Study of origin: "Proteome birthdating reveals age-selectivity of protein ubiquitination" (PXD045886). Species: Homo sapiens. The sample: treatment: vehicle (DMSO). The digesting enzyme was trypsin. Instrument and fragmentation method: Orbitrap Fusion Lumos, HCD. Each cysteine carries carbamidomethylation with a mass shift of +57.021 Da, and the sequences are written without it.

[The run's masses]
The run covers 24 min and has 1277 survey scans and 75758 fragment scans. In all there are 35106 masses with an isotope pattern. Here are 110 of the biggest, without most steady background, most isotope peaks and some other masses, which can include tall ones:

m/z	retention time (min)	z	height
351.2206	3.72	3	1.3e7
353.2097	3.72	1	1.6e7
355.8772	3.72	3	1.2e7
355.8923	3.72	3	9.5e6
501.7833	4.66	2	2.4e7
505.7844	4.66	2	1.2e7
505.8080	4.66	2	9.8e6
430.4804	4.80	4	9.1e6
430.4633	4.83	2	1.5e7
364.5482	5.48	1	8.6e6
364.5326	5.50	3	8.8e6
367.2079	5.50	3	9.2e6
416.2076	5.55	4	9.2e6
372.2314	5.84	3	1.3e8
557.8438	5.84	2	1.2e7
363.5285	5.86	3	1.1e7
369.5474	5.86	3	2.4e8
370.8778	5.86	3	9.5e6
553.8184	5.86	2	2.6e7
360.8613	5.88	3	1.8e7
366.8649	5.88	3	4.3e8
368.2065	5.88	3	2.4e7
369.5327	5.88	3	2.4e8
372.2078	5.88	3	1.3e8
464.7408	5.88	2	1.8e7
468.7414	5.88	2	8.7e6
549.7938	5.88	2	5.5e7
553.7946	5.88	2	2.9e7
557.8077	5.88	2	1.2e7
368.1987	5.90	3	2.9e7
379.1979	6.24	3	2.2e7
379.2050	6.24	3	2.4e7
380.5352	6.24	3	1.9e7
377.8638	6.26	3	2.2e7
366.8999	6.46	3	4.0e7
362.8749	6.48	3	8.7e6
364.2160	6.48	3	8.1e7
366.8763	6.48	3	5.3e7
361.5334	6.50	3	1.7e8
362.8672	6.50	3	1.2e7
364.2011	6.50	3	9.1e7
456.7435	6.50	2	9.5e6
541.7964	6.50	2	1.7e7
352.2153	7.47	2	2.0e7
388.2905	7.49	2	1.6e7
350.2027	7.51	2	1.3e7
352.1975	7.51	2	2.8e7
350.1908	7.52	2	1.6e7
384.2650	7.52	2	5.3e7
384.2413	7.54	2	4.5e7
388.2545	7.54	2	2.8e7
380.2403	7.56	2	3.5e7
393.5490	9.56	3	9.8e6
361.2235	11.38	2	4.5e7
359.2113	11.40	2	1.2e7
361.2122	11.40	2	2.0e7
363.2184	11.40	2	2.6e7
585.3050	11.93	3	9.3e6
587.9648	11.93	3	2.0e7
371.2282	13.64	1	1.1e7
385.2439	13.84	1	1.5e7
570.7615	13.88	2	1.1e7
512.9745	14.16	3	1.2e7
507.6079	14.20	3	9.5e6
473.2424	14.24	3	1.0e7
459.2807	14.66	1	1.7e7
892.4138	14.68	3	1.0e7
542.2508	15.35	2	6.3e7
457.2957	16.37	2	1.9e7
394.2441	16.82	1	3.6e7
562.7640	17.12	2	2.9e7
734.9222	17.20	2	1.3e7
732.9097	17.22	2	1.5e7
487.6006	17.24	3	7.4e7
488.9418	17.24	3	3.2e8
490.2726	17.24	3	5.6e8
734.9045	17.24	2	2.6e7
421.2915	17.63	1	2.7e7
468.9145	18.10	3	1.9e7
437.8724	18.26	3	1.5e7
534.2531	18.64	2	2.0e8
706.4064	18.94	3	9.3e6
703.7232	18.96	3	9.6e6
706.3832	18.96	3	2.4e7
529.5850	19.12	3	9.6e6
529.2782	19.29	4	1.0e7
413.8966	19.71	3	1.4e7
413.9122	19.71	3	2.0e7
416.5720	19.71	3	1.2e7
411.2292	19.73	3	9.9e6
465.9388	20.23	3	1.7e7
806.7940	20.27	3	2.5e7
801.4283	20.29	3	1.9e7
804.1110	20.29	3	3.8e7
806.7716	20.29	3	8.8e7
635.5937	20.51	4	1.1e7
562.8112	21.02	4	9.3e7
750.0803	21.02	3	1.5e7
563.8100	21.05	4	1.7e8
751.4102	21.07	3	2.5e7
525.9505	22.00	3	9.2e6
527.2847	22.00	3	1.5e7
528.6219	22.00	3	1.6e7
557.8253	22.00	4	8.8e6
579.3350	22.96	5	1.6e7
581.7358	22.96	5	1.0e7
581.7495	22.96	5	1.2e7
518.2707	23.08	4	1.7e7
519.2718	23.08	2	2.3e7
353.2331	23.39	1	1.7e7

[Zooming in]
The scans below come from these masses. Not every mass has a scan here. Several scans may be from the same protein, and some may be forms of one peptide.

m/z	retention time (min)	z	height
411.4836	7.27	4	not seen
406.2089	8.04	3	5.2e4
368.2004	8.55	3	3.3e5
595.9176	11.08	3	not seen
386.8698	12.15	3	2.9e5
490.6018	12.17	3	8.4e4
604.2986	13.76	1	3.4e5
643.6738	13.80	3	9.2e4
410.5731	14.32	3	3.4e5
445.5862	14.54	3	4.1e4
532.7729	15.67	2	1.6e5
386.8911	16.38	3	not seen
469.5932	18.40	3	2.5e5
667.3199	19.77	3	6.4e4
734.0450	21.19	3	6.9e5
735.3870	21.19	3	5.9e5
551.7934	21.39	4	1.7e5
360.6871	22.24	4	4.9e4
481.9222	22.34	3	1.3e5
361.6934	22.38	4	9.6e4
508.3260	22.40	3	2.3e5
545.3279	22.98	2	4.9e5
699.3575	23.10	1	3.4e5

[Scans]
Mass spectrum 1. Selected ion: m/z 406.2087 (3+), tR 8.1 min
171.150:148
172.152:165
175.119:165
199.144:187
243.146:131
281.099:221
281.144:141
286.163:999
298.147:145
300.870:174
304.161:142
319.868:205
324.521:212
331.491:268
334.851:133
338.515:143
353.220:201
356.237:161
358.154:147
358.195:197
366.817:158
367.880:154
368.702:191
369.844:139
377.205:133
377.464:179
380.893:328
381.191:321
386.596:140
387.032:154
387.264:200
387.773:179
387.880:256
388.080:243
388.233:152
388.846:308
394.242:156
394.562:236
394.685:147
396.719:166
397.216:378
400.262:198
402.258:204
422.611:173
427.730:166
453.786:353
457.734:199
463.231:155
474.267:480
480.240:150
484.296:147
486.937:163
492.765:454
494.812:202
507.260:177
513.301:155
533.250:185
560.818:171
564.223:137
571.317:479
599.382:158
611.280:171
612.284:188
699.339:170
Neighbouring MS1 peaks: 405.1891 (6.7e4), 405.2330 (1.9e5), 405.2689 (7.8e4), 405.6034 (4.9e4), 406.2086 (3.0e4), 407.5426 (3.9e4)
Peptide: VK(gg)CSGPGLER
Confidence in the match: very strong
Also possible: none in contention
Source protein: Filamin-A (FLNA, P21333)
Fragment matches:
| m/z | ion |
|---|---|
| 175.119 | y1 |
| 286.163 | y5^2+ |
| 304.161 | y2 |
| 474.267 | y4 |
| 571.317 | y5 |

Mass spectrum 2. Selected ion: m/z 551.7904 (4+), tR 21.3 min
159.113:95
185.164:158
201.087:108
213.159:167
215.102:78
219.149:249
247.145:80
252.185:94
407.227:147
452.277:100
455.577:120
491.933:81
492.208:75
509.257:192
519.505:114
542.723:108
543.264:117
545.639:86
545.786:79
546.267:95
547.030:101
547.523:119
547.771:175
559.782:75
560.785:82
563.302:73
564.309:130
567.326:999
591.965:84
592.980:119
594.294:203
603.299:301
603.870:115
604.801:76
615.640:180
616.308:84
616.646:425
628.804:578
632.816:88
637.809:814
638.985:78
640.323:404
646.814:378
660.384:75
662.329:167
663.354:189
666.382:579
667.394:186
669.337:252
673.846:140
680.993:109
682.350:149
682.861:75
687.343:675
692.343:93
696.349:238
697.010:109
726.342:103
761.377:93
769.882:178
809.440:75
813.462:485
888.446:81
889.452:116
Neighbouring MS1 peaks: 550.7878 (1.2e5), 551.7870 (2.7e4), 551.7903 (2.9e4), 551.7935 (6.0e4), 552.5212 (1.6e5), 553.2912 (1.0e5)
Peptide: LVSNHSLHETSSVFVDSLTK(+4)
Confidence in the match: strong
Also possible: none in contention
Source protein: Filamin-A (FLNA, P21333)
Fragment matches:
| m/z | ion |
|---|---|
| 185.164 | a2 |
| 213.159 | b2 |
| 215.102 | int. VD |
| 219.149 | int. VF-28 |
| 247.145 | int. VF |
| 252.185 | y2 |
| 509.257 | b9^2+ |
| 559.782 | b10^2+ |
| 567.326 | y5 |
| 594.294 | b11-18^2+ |
| 603.299 | b11^2+ |
| 637.809 | b12-18^2+ |
| 646.814 | b12^2+ |
| 687.343 | b13-18^2+ |
| 696.349 | b13^2+ |
| 769.882 | b14^2+ |
| 813.462 | y7 |

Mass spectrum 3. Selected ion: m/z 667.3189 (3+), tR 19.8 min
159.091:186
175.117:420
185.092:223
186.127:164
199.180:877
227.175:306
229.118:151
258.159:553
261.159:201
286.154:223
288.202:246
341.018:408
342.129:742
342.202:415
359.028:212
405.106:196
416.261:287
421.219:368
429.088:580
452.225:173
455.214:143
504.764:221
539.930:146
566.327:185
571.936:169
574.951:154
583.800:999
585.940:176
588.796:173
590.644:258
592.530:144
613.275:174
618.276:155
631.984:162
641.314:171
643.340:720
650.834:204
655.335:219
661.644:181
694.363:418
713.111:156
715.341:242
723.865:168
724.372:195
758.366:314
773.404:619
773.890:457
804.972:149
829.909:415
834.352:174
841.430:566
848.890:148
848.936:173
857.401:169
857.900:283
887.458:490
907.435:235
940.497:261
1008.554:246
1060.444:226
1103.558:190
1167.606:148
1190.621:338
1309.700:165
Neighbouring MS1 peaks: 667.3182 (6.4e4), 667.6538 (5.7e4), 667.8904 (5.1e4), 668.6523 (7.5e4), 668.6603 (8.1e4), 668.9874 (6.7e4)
Peptide: DPEIYTDPEVFK(gg)YNR
Confidence in the match: very strong
Also possible: none in contention
Source protein: Prostacyclin synthase (PTGIS, Q16647)
Fragment matches:
| m/z | ion |
|---|---|
| 175.117 | y1 |
| 185.092 | a2 |
| 342.129 | b3 |
| 421.219 | y5^2+ |
| 452.225 | y3 |
| 455.214 | b4 |
| 583.800 | y8^2+ |
| 618.276 | b5 |
| 641.314 | y9^2+ |
| 661.644 | precursor-17^3+ |
| 694.363 | y4 |
| 829.909 | y12^2+ |
| 834.352 | b7 |
| 841.430 | y5 |
| 940.497 | y6 |
| 1060.444 | b9 |

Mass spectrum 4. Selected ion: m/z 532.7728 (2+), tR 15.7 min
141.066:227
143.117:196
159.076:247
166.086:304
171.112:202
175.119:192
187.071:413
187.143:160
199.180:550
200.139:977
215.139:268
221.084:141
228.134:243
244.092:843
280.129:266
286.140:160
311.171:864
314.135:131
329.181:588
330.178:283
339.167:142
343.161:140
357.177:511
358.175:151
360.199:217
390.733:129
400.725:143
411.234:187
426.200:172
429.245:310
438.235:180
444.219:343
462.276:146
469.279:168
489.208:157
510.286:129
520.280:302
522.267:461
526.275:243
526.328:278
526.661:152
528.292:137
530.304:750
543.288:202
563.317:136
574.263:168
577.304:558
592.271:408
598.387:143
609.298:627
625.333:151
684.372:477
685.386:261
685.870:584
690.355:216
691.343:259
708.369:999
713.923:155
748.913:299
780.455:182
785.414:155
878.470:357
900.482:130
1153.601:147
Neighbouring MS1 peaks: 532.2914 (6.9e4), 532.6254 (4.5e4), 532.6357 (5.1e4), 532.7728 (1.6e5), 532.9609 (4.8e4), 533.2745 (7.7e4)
Peptide: ADGIVSK(gg)NF
Confidence in the match: very strong
Also possible: none in contention
Source protein: Small ribosomal subunit protein eS21 (RPS21, P63220)
Fragment matches:
| m/z | ion |
|---|---|
| 159.076 | a2 |
| 166.086 | y1 |
| 187.071 | b2 |
| 244.092 | b3 |
| 280.129 | y2 |
| 286.140 | int. DGI |
| 329.181 | a4 |
| 339.167 | b4-18 |
| 357.177 | b4 |
| 411.234 | y6^2+ |
| 429.245 | int. VSK(gg) |
| 438.235 | b5-18 |
| 444.219 | int. SK(gg)N |
| 522.267 | y3 |
| 543.288 | int. VSK(gg)N |
| 592.271 | y4-17 |
| 609.298 | y4 |
| 690.355 | y5-18 |
| 691.343 | y5-17 |
| 708.369 | y5 |
| 785.414 | b7 |
| 878.470 | y7 |

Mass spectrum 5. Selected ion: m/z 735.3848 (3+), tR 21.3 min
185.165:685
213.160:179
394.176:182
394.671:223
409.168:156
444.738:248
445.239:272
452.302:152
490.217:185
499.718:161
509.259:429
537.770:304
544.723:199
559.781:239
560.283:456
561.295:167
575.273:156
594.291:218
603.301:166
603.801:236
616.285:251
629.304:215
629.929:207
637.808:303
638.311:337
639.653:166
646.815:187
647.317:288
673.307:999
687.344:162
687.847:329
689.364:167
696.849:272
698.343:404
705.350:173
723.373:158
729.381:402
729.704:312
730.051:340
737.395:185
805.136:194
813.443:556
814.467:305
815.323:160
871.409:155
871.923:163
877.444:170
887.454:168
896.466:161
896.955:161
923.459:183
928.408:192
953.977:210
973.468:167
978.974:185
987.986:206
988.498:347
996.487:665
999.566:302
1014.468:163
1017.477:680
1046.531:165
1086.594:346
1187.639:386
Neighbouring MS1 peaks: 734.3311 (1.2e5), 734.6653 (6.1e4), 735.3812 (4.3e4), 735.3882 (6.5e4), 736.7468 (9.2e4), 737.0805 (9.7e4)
The same neutral mass as scan 2, at another charge and at about the same time. Shared peaks include that scan's b2, b9^2+, b10^2+, b11^2+ and b12^2+.
Peptide: LVSNHSLHETSSVFVDSLTK(+4)
Confidence in the match: weak
Also possible: none in contention
Source protein: Filamin-A (FLNA, P21333), if the peptide is right
Fragment matches:
| m/z | ion |
|---|---|
| 185.165 | a2 |
| 213.160 | b2 |
| 444.738 | b8^2+ |
| 445.239 | b8^2+ iso1 |
| 452.302 | y4 |
| 509.259 | b9^2+ |
| 559.781 | b10^2+ |
| 594.291 | b11-18^2+ |
| 603.301 | b11^2+ |
| 603.801 | b11^2+ iso1 |
| 637.808 | b12-18^2+ |
| 638.311 | b12-18^2+ iso1 |
| 646.815 | b12^2+ |
| 647.317 | b12^2+ iso1 |
| 687.344 | b13-18^2+ |
| 729.381 | precursor-18^3+ |
| 729.704 | precursor-17^3+ |
| 887.454 | y16-17^2+ |
| 987.986 | y18-17^2+ |
| 999.566 | y9 |
| 1086.594 | y10 |
| 1187.639 | y11 |

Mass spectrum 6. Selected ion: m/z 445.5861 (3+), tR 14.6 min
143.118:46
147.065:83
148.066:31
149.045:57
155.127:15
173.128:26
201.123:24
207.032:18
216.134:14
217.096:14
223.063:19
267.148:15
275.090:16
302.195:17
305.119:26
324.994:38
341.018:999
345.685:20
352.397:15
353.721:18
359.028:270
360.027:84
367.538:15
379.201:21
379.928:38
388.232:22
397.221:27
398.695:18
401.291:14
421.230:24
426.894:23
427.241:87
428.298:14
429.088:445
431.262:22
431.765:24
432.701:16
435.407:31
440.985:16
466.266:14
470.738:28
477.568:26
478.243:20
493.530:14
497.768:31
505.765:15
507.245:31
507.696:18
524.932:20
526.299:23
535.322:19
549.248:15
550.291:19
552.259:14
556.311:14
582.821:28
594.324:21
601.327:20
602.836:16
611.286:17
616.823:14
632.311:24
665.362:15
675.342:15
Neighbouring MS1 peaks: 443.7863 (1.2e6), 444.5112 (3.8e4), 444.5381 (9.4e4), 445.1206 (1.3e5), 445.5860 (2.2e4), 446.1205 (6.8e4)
Peptide: GLGLSK(gg)AYVGQK
Confidence in the match: strong
Also possible: none in contention
Source protein: Filamin-A (FLNA, P21333)
Fragment matches:
| m/z | ion |
|---|---|
| 143.118 | a2 |
| 216.134 | y4^2+ |
| 431.262 | y4 |
| 497.768 | y8^2+ |
| 582.821 | y10^2+ |
| 594.324 | y5 |
| 665.362 | y6 |

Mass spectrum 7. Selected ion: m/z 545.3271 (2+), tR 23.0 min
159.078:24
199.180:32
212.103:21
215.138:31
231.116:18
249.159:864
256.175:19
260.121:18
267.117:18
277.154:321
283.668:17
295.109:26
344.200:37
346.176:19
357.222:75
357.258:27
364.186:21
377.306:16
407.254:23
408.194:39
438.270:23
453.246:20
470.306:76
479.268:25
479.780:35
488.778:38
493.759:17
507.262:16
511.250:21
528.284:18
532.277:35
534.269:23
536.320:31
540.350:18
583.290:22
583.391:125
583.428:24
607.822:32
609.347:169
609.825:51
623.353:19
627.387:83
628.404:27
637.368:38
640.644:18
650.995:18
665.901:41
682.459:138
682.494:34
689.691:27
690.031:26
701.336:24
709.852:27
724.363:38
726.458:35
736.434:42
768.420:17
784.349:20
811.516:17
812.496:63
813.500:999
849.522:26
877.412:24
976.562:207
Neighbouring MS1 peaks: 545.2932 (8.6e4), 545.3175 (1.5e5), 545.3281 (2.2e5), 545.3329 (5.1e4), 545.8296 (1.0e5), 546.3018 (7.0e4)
Peptide: LYSVSYLLK(+4)
Confidence in the match: moderate
Also possible: none in contention
Source protein: Filamin-A (FLNA, P21333), if the peptide is right
Fragment matches:
| m/z | ion |
|---|---|
| 249.159 | a2 |
| 277.154 | b2 |
| 346.176 | b3-18 |
| 364.186 | b3 |
| 377.306 | y3 |
| 407.254 | y7^2+ |
| 479.780 | y8-18^2+ |
| 532.277 | b5-18 |
| 536.320 | precursor-18^2+ |
| 813.500 | y7 |
| 976.562 | y8 |

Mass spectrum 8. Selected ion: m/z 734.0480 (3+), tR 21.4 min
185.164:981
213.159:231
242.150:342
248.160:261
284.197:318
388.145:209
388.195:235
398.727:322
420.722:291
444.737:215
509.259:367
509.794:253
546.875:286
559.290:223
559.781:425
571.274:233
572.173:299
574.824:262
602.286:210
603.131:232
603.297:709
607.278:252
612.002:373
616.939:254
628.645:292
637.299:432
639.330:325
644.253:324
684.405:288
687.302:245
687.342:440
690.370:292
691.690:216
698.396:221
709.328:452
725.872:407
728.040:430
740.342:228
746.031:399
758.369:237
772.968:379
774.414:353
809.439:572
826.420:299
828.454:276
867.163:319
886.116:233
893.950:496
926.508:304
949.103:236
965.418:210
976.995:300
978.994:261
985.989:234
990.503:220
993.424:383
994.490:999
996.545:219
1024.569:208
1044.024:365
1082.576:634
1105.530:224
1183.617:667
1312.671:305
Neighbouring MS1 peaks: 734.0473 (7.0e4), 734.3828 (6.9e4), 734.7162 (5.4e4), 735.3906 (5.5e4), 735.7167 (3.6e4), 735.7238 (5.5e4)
Against scan 2, this peptide measures about 4.01 Da lighter. Recurring here: scan 2's b2, b9^2+, b10^2+ and b11^2+. Shifted by that mass: that scan's y7 to 809.439.
Peptide: LVSNHSLHETSSVFVDSLTK
Confidence in the match: strong
Also possible: none in contention
Source protein: Filamin-A (FLNA, P21333)
Fragment matches:
| m/z | ion |
|---|---|
| 185.164 | a2 |
| 213.159 | b2 |
| 248.160 | y2 |
| 444.737 | b8^2+ |
| 509.259 | b9^2+ |
| 559.781 | b10^2+ |
| 603.297 | b11^2+ |
| 687.342 | b13-18^2+ |
| 728.040 | precursor-18^3+ |
| 809.439 | y7 |
| 893.950 | y16^2+ |
| 976.995 | b18^2+ |
| 994.490 | y18^2+ |
| 1044.024 | y19^2+ |
| 1082.576 | y10 |
| 1183.617 | y11 |
| 1312.671 | y12 |

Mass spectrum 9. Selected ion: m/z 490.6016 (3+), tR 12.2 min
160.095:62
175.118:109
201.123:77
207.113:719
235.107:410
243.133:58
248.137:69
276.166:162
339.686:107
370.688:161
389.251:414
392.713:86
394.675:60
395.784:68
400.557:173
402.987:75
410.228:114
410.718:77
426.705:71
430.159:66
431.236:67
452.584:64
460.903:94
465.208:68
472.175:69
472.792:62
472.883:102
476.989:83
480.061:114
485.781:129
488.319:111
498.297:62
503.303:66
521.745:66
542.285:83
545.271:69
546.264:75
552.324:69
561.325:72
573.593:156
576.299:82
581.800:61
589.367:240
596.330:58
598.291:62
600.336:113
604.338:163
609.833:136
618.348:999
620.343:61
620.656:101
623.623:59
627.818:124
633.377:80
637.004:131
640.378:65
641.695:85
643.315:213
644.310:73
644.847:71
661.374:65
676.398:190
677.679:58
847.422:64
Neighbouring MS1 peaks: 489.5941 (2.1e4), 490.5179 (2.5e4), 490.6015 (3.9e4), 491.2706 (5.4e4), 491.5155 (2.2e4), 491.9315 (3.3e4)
Peptide: not identified

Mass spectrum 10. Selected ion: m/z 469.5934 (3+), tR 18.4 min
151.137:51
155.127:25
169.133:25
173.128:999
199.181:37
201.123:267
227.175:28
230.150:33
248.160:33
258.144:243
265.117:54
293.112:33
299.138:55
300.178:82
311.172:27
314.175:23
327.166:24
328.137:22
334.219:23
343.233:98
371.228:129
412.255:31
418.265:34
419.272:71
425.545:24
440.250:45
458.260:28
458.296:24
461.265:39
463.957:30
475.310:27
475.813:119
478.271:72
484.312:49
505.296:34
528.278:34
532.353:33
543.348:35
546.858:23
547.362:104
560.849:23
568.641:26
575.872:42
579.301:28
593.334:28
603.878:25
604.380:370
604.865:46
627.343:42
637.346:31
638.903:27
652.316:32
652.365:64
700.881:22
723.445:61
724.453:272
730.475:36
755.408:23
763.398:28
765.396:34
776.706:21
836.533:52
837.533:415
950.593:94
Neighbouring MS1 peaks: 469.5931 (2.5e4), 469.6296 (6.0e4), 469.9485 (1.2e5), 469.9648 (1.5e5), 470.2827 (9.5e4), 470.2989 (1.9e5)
Peptide: GK(gg)LDVQFSGLTK
Confidence in the match: very strong
Also possible: none in contention
Source protein: Filamin-A (FLNA, P21333)
Fragment matches:
| m/z | ion |
|---|---|
| 201.123 | y4-17^2+ |
| 230.150 | y2-18 |
| 248.160 | y2 |
| 314.175 | b5^2+ |
| 343.233 | y3-18 |
| 418.265 | y4 |
| 440.250 | y8^2+ |
| 505.296 | y5 |
| 528.278 | b4 |
| 627.343 | b5 |
| 652.365 | y6 |
| 755.408 | b6 |
| 763.398 | y7-17 |

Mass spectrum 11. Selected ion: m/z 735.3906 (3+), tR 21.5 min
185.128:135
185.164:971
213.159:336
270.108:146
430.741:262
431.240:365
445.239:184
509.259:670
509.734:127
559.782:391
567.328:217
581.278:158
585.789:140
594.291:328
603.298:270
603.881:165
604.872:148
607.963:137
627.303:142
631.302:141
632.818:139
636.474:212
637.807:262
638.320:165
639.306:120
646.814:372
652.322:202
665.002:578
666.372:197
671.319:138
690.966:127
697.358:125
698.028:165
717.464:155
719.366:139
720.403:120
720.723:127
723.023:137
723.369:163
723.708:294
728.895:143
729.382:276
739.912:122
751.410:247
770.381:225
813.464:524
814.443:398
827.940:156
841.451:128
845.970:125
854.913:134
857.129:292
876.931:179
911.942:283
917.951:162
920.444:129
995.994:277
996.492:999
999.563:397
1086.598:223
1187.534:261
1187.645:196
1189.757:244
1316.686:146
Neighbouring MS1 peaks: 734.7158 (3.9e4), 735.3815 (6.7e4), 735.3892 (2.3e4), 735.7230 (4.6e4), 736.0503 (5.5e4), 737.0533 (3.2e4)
The same neutral mass as scan 2, in a different charge state and at about the same time. The peaks in common include scan 2's b2, b9^2+, b10^2+, b11^2+, b12^2+, y5 and y7.
Peptide: LVSNHSLHETSSVFVDSLTK(+4)
Confidence in the match: very strong
Also possible: none in contention
Source protein: Filamin-A (FLNA, P21333)
Fragment matches:
| m/z | ion |
|---|---|
| 185.164 | a2 |
| 213.159 | b2 |
| 509.259 | b9^2+ |
| 559.782 | b10^2+ |
| 567.328 | y5 |
| 594.291 | b11-18^2+ |
| 603.298 | b11^2+ |
| 637.807 | b12-18^2+ |
| 638.320 | b6 |
| 646.814 | b12^2+ |
| 729.382 | precursor-18^3+ |
| 751.410 | b7 |
| 813.464 | y7 |
| 876.931 | b16^2+ |
| 920.444 | b17^2+ |
| 996.492 | y18^2+ |
| 999.563 | y9 |
| 1086.598 | y10 |
| 1187.645 | y11 |
| 1316.686 | y12 |

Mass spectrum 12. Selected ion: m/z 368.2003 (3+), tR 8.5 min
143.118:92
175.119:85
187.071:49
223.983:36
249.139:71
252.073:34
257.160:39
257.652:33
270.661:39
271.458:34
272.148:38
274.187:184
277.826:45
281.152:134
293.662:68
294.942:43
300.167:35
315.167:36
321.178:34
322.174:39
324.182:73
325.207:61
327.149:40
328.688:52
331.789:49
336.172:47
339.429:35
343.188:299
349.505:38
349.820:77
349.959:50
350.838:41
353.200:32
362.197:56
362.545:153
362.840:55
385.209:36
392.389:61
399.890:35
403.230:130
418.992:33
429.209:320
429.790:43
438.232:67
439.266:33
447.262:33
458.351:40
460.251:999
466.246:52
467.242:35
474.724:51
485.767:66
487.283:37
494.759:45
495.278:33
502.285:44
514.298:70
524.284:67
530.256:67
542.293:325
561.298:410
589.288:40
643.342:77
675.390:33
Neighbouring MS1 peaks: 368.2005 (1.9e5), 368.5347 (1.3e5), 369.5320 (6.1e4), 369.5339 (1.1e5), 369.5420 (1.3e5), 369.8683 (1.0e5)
Peptide: K(gg)GEITGEVR
Confidence in the match: weak
Also possible: K(gg)GELTGEVR - weak
The I/L forms fit the peaks equally well.
Source protein: Filamin-A (FLNA, P21333) (or a close relative)
Fragment matches, assuming the first:
| m/z | ion |
|---|---|
| 175.119 | y1 |
| 187.071 | int. GE |
| 257.160 | y2-17 |
| 272.148 | y5-18^2+ |
| 274.187 | y2 |
| 281.152 | y5^2+ |
| 300.167 | b2 |
| 322.174 | b5^2+ |
| 328.688 | y6-18^2+ |
| 362.197 | precursor-18^3+ |
| 403.230 | y3 |
| 429.209 | b3 |
| 460.251 | y4 |
| 514.298 | a4 |
| 524.284 | b4-18 |
| 542.293 | b4 |
| 561.298 | y5 |
| 643.342 | b5 |

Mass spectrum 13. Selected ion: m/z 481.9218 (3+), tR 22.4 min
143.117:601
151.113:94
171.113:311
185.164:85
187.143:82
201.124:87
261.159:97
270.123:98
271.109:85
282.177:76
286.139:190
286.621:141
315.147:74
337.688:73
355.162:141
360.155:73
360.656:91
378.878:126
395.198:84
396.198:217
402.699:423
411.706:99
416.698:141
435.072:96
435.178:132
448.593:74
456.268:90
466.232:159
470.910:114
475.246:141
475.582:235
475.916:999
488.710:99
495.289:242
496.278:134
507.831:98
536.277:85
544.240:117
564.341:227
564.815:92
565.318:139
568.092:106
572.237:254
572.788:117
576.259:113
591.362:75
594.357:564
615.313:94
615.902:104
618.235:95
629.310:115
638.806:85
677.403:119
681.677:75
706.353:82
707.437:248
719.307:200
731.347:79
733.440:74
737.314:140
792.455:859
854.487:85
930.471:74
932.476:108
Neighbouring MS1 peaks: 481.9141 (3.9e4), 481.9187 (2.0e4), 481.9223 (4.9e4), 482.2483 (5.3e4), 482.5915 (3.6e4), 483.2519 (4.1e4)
Peptide: EWHHFLVVNMK(+4)
Confidence in the match: very strong
Also possible: none in contention
Source protein: Phosphatidylethanolamine-binding protein 1 (PEBP1, P30086)
Fragment matches:
| m/z | ion |
|---|---|
| 282.177 | y2 |
| 286.621 | b4-18^2+ |
| 360.155 | b5-18^2+ |
| 416.698 | b6-18^2+ |
| 435.178 | b3-18 |
| 466.232 | b7-18^2+ |
| 475.916 | precursor-18^3+ |
| 495.289 | y4 |
| 564.815 | y9^2+ |
| 572.237 | b4-18 |
| 572.788 | b9-18^2+ |
| 594.357 | y5 |
| 707.437 | y6 |
| 719.307 | b5-18 |
| 737.314 | b5 |

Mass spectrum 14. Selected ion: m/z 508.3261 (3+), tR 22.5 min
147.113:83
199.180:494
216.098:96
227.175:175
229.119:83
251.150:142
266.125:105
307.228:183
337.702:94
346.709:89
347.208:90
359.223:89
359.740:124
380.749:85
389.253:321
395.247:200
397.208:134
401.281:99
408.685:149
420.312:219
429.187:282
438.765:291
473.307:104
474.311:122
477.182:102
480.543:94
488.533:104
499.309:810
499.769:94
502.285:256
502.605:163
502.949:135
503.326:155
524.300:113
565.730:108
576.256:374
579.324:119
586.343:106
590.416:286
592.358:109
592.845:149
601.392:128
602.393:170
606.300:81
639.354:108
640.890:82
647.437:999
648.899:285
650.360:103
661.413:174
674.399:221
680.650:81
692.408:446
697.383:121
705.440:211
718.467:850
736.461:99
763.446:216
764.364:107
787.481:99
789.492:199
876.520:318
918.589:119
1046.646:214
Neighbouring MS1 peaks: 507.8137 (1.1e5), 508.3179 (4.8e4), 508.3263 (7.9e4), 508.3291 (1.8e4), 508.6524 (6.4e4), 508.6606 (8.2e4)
Peptide: LLIHQSLAGGIIGVK(+4)
Confidence in the match: very strong
Also possible: none in contention
Source protein: Heterogeneous nuclear ribonucleoprotein K (HNRNPK, P61978)
Fragment matches:
| m/z | ion |
|---|---|
| 199.180 | a2 |
| 216.098 | int. QS |
| 227.175 | b2 |
| 251.150 | int. IH |
| 266.125 | int. HQ |
| 307.228 | y3 |
| 337.702 | b6-18^2+ |
| 346.709 | b6^2+ |
| 359.740 | y8^2+ |
| 420.312 | y4 |
| 438.765 | b8^2+ |
| 590.416 | y6 |
| 592.358 | y12^2+ |
| 647.437 | y7 |
| 648.899 | y13^2+ |
| 674.399 | b6-18 |
| 692.408 | b6 |
| 705.440 | y14^2+ |
| 718.467 | y8 |
| 787.481 | b7-18 |
| 876.520 | b8 |
| 918.589 | y10 |
| 1046.646 | y11 |

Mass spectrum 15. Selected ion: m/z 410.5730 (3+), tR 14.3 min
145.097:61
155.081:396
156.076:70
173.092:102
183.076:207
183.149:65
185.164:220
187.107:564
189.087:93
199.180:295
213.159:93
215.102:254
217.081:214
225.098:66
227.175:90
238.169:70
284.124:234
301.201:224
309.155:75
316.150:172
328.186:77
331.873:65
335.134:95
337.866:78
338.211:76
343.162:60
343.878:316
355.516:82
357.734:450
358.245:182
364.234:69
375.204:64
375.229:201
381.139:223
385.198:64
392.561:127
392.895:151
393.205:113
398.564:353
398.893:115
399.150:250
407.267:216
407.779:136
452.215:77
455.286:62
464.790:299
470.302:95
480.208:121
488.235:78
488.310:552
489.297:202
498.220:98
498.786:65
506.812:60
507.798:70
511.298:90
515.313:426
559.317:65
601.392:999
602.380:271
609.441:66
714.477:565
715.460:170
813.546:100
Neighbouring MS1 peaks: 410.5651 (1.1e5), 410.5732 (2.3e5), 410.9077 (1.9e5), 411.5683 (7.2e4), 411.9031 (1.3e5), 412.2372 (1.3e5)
Peptide: EATDVIIIHSK(+4)
Confidence in the match: very strong
Also possible: none in contention
Source protein: Aminopeptidase N (ANPEP, P15144)
Fragment matches:
| m/z | ion |
|---|---|
| 173.092 | a2 |
| 183.076 | b2-18 |
| 238.169 | y2 |
| 284.124 | b3-18 |
| 301.201 | y5^2+ |
| 316.150 | int. TDV |
| 328.186 | int. DVI |
| 343.878 | y9^3+ |
| 364.234 | int. IIH |
| 375.229 | y3 |
| 399.150 | b4-18 |
| 464.790 | y8^2+ |
| 470.302 | y4-18 |
| 488.310 | y4 |
| 498.220 | b5-18 |
| 515.313 | y9^2+ |
| 601.392 | y5 |
| 714.477 | y6 |
| 813.546 | y7 |

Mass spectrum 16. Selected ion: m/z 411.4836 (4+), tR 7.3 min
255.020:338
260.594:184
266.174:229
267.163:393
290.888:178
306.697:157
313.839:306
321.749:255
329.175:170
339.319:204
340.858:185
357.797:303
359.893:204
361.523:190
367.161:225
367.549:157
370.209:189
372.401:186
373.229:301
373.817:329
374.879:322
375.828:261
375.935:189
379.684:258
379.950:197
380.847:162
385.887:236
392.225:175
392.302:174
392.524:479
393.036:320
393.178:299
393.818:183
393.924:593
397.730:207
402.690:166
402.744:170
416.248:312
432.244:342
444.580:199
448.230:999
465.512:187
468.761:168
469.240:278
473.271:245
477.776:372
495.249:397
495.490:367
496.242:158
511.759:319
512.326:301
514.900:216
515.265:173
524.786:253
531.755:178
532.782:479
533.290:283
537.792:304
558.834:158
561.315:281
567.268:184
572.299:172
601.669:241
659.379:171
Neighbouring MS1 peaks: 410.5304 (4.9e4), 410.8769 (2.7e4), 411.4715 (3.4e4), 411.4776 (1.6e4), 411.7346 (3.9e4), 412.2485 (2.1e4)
Peptide: no confident match

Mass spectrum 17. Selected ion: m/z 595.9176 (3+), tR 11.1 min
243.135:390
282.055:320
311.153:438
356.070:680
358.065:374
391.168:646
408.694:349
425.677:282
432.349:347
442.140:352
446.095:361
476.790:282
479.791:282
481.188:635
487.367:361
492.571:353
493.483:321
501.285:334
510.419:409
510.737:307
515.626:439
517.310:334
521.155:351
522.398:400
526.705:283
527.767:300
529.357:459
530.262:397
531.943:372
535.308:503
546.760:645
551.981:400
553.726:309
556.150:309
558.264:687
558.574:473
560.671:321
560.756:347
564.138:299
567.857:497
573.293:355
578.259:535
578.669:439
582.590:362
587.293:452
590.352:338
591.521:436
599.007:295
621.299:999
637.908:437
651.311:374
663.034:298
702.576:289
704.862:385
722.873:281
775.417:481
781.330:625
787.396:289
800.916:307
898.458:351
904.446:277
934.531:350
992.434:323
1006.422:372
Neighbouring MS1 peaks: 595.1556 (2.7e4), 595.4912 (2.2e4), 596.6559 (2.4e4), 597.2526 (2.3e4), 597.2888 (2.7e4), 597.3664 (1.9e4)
Peptide: VK(gg)MDCQECPEGYR
Confidence in the match: weak
Also possible: none in contention
Source protein: Filamin-A (FLNA, P21333), if the peptide is right
Fragment matches:
| m/z | ion |
|---|---|
| 311.153 | y5^2+ |
| 391.168 | y6^2+ |
| 621.299 | y5 |
| 781.330 | y6 |

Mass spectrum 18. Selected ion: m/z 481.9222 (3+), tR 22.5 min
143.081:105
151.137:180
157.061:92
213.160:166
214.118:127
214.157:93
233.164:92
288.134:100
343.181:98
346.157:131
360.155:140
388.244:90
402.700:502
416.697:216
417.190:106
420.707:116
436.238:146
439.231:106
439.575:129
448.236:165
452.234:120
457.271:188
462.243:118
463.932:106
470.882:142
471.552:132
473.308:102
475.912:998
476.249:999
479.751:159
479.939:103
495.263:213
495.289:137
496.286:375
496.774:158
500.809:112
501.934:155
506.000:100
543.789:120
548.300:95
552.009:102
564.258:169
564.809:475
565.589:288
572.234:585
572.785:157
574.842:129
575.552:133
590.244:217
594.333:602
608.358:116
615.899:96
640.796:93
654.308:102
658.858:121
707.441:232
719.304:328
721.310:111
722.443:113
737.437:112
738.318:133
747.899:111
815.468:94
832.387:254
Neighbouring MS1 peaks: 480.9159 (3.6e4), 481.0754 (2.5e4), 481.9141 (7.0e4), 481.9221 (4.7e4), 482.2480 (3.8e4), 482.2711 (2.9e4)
Peptide: EWHHFLVVNMK(+4)
Confidence in the match: very strong
Also possible: none in contention
Source protein: Phosphatidylethanolamine-binding protein 1 (PEBP1, P30086)
Fragment matches:
| m/z | ion |
|---|---|
| 151.137 | y1 |
| 213.160 | int. LV |
| 214.118 | int. VN |
| 288.134 | a2 |
| 360.155 | b5-18^2+ |
| 416.697 | b6-18^2+ |
| 475.912 | precursor-18^3+ |
| 476.249 | precursor-17^3+ |
| 495.289 | y4 |
| 496.286 | y8^2+ |
| 572.234 | b4-18 |
| 572.785 | b9-18^2+ |
| 590.244 | b4 |
| 707.441 | y6 |
| 719.304 | b5-18 |
| 832.387 | b6-18 |

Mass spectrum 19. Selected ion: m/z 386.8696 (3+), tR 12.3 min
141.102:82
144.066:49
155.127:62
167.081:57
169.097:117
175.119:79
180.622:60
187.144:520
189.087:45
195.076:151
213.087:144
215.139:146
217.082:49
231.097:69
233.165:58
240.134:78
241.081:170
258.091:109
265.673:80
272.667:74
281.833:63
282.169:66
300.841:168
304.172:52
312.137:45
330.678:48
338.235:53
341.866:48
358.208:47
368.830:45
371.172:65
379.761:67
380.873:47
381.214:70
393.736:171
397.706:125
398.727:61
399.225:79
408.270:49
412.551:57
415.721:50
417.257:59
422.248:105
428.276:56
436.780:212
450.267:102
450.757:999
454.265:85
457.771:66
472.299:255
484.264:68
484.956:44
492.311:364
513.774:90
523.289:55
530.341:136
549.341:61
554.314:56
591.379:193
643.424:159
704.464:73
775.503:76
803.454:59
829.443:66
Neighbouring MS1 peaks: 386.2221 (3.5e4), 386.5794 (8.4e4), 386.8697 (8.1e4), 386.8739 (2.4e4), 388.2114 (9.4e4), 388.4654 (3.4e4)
Peptide: EEPCLLK(gg)R
Confidence in the match: very strong
Also possible: none in contention
Source protein: Filamin-A (FLNA, P21333) (or a close relative)
Fragment matches:
| m/z | ion |
|---|---|
| 175.119 | y1 |
| 231.097 | a2 |
| 241.081 | b2-18 |
| 265.673 | y3^2+ |
| 300.841 | y6^3+ |
| 371.172 | int. PCL |
| 417.257 | y2 |
| 450.757 | y6^2+ |
| 530.341 | y3 |
| 643.424 | y4 |
| 803.454 | y5 |

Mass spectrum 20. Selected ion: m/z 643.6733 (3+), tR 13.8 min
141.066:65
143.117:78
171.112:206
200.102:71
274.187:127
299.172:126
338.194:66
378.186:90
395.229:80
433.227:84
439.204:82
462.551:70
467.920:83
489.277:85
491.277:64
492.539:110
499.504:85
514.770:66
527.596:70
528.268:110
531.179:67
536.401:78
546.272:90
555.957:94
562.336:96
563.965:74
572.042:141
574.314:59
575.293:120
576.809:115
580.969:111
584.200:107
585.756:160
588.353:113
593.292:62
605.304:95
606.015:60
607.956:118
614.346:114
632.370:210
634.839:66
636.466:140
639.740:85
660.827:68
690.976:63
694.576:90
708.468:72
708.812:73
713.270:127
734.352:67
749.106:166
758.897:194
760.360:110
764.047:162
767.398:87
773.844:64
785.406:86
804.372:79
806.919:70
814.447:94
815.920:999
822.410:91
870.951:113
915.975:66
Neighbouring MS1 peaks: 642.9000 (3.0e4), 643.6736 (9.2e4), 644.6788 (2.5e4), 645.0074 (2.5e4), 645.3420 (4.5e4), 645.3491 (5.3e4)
Peptide: VAQPTITDNK(gg)DGTVTVR
Confidence in the match: strong
Also possible: none in contention
Source protein: Filamin-A (FLNA, P21333)
Fragment matches:
| m/z | ion |
|---|---|
| 143.117 | a2 |
| 171.112 | b2 |
| 274.187 | y2 |
| 299.172 | b3 |
| 528.268 | int. PTITD |
| 632.370 | y6 |
| 767.398 | y13^2+ |
| 806.919 | y14-18^2+ |
| 815.920 | y14^2+ |
| 870.951 | y15-18^2+ |

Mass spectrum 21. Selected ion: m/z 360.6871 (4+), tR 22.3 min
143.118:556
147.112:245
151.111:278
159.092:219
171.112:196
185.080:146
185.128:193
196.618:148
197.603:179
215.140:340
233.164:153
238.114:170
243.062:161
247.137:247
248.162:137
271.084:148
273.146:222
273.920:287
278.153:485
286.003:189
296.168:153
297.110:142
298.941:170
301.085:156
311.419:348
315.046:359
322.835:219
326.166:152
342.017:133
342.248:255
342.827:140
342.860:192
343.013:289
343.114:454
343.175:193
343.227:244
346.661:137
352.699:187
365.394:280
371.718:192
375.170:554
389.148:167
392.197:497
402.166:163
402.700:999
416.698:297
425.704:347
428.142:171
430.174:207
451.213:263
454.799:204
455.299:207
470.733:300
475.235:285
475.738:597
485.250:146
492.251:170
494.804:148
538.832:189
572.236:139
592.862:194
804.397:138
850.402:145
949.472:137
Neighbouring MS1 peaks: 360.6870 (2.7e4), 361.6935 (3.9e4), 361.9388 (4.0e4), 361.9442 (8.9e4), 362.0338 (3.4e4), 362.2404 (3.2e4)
Peptide: EWHHFLVVNMK
Confidence in the match: very strong
Also possible: none in contention
Source protein: Phosphatidylethanolamine-binding protein 1 (PEBP1, P30086)
Fragment matches:
| m/z | ion |
|---|---|
| 147.112 | y1 |
| 159.092 | imm. W |
| 278.153 | y2 |
| 375.170 | y3-17 |
| 392.197 | y3 |
| 416.698 | b6-18^2+ |
| 425.704 | b6^2+ |
| 475.235 | b7^2+ |
| 572.236 | b4-18 |
| 850.402 | b6 |
| 949.472 | b7 |

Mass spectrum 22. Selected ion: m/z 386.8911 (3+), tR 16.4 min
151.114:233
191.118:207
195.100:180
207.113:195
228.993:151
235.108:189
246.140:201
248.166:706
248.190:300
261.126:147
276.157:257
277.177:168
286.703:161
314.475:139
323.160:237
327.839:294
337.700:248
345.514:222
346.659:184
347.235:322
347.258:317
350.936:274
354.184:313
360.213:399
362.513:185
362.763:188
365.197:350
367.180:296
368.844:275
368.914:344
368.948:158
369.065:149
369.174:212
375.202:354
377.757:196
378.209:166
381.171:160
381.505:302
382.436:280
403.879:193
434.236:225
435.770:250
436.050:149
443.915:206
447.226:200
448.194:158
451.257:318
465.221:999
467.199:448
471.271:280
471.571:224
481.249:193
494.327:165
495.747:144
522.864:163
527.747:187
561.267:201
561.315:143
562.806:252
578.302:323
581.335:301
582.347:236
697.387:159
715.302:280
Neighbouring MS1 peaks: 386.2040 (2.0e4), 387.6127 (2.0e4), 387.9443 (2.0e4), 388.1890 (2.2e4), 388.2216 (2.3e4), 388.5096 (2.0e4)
Peptide: NGHVGISFVPK(+4)
Confidence in the match: very strong
Also possible: none in contention
Source protein: Filamin-A (FLNA, P21333)
Fragment matches:
| m/z | ion |
|---|---|
| 248.190 | y2 |
| 347.258 | y3 |
| 448.194 | b5-17 |
| 465.221 | b5 |
| 494.327 | y4 |
| 578.302 | b6 |

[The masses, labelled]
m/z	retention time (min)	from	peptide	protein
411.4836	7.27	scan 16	unknown	-
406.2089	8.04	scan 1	VK(gg)CSGPGLER	FLNA
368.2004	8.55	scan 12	K(gg)GEITGEVR (I or L uncertain)	FLNA (or a close relative)
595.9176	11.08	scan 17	VK(gg)MDCQECPEGYR (uncertain)	FLNA, if the peptide is right
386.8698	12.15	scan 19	EEPCLLK(gg)R	FLNA (or a close relative)
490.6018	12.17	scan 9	unknown	-
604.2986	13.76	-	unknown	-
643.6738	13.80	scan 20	VAQPTITDNK(gg)DGTVTVR	FLNA
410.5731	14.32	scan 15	EATDVIIIHSK(+4)	ANPEP
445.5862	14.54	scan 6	GLGLSK(gg)AYVGQK	FLNA
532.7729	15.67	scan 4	ADGIVSK(gg)NF	RPS21
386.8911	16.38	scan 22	NGHVGISFVPK(+4)	FLNA
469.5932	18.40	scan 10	GK(gg)LDVQFSGLTK	FLNA
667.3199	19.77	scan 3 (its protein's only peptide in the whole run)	DPEIYTDPEVFK(gg)YNR	PTGIS (rests on one peptide)
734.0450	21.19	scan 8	LVSNHSLHETSSVFVDSLTK	FLNA
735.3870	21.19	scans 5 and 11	LVSNHSLHETSSVFVDSLTK(+4)	FLNA
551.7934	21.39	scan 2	LVSNHSLHETSSVFVDSLTK(+4)	FLNA
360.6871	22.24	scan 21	EWHHFLVVNMK	PEBP1
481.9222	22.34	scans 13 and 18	EWHHFLVVNMK(+4)	PEBP1
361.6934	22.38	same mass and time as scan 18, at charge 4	EWHHFLVVNMK(+4)	PEBP1
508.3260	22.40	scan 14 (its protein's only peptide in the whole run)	LLIHQSLAGGIIGVK(+4)	HNRNPK (rests on one peptide)
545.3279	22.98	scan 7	LYSVSYLLK(+4) (uncertain)	FLNA, if the peptide is right
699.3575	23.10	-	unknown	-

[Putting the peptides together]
- Scans 1, 2, 6, 8, 10, 11, 12, 19, 20 and 22: 8 peptides of Filamin-A (FLNA, P21333). These scans cover residues 905-916, 1163-1172, 1801-1809, 1815-1831, 1994-2001, 2004-2014, 2521-2540 and 2564-2575 of its 2647 residues. 2 of the peptides could also come from a close relative. Scans 5, 7 and 17 may belong here too.